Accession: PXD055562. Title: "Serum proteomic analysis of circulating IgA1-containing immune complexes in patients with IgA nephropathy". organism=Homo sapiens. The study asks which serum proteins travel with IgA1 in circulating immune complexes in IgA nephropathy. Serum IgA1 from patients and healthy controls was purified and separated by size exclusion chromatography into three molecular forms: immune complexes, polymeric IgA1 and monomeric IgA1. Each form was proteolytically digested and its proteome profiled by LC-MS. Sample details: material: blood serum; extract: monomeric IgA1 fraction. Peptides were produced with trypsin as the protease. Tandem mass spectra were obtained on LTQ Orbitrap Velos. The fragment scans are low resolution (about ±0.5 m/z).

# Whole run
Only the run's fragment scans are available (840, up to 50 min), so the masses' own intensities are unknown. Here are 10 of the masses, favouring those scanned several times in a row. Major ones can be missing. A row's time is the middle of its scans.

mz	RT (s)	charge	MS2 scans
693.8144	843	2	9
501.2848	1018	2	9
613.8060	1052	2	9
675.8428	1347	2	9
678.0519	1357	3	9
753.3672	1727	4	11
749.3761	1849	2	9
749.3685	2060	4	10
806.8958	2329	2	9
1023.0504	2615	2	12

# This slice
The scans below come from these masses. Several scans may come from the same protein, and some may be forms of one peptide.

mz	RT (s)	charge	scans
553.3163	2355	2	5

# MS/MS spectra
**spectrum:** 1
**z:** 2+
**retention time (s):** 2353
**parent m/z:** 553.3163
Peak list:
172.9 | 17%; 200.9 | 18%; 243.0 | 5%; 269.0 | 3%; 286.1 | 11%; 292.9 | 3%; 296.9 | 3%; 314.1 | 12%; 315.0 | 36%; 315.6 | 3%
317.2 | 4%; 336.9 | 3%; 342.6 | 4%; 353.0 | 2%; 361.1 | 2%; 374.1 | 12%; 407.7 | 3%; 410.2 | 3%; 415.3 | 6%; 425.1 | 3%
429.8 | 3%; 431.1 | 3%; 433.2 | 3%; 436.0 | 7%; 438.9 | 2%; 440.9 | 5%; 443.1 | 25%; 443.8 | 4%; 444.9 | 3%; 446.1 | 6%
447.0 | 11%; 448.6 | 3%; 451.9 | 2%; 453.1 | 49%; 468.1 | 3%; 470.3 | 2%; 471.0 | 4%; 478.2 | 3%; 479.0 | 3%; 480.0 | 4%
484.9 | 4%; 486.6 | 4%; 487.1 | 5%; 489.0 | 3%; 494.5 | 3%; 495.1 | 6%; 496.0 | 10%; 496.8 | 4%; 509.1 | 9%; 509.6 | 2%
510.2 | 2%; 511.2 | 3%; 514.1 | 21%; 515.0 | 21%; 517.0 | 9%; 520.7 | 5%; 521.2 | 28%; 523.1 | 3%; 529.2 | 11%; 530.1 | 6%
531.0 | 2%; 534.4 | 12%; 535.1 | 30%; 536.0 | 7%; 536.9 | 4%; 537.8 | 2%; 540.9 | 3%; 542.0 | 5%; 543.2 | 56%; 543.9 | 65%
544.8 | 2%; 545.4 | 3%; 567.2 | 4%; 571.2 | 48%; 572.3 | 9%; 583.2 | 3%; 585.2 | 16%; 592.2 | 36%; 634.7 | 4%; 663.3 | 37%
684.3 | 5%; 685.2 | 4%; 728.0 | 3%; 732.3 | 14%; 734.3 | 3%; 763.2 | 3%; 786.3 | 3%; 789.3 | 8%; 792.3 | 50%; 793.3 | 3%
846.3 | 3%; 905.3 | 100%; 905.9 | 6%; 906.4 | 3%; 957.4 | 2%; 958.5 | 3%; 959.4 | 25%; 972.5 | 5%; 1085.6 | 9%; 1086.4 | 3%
Candidate sequences:
- TALVEAFNLK (prob. 0.99)
Annotation:
ion	m/z
b(2)	172.9
y(2)-NH3	243.0
b(3)	286.1
y(3)	374.1
b(5)	514.1
y(4)	521.2
p-H2O++	543.9
b(6)-H2O	567.2
b(6)	585.2
y(5)	592.2
b(7)	732.3
b(8)	846.3
b(9)	959.4

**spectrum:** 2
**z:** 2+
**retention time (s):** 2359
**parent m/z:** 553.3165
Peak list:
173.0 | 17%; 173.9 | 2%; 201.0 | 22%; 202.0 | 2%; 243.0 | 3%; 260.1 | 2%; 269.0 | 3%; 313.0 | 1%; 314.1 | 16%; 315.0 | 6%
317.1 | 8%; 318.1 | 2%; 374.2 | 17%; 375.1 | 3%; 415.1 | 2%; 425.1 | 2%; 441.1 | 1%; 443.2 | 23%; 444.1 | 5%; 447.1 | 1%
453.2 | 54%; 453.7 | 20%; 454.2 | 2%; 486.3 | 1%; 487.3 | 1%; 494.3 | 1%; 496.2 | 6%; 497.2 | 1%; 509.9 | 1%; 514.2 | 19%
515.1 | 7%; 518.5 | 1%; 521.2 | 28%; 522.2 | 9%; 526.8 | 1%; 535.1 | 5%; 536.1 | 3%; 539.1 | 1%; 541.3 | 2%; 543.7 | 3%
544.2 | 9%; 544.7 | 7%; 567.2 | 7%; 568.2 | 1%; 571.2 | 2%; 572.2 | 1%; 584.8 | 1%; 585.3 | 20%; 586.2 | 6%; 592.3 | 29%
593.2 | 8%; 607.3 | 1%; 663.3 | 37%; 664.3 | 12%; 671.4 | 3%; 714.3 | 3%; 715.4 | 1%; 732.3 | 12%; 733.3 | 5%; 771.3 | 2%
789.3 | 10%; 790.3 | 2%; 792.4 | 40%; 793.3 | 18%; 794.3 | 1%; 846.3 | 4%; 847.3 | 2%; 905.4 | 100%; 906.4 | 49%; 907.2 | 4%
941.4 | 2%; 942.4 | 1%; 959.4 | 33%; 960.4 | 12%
Same precursor as scan 1 and at about the same time. The peaks in common include scan 1's b(5), b(6), b(7), b(8), b(9), y(3), y(4) and y(5).
Candidate sequences:
- TALVEAFNLK (prob. 0.99)
Annotation:
ion	m/z
b(2)	173.0
b(3)-NH3	269.0
y(3)	374.2
y(3) M+1	375.1
b(5)-H2O	496.2
b(5)-H2O M+1	497.2
b(5)	514.2
b(5) M+1	515.1
y(4)	521.2
y(4) M+1	522.2
p-H2O++	544.2
b(6)-H2O	567.2
b(6)-H2O M+1	568.2
b(6)	585.3
b(6) M+1	586.2
y(5)	592.3
y(5) M+1	593.2
b(7)-H2O	714.3
b(7)-H2O M+1	715.4
b(7)	732.3
b(7) M+1	733.3
b(8)	846.3
b(8) M+1	847.3
b(9)	959.4
b(9) M+1	960.4

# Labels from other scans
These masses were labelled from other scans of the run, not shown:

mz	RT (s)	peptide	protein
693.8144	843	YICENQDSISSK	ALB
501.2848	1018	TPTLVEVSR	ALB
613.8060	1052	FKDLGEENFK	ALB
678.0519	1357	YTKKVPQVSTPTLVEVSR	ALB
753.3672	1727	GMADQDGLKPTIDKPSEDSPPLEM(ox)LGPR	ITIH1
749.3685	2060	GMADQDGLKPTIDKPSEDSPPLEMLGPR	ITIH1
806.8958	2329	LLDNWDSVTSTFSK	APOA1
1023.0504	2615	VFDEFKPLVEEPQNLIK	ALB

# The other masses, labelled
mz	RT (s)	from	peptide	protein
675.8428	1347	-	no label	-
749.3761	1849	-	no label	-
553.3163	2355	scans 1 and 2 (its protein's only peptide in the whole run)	TALVEAFNLK	IFT70B (or a close relative) (rests on one peptide)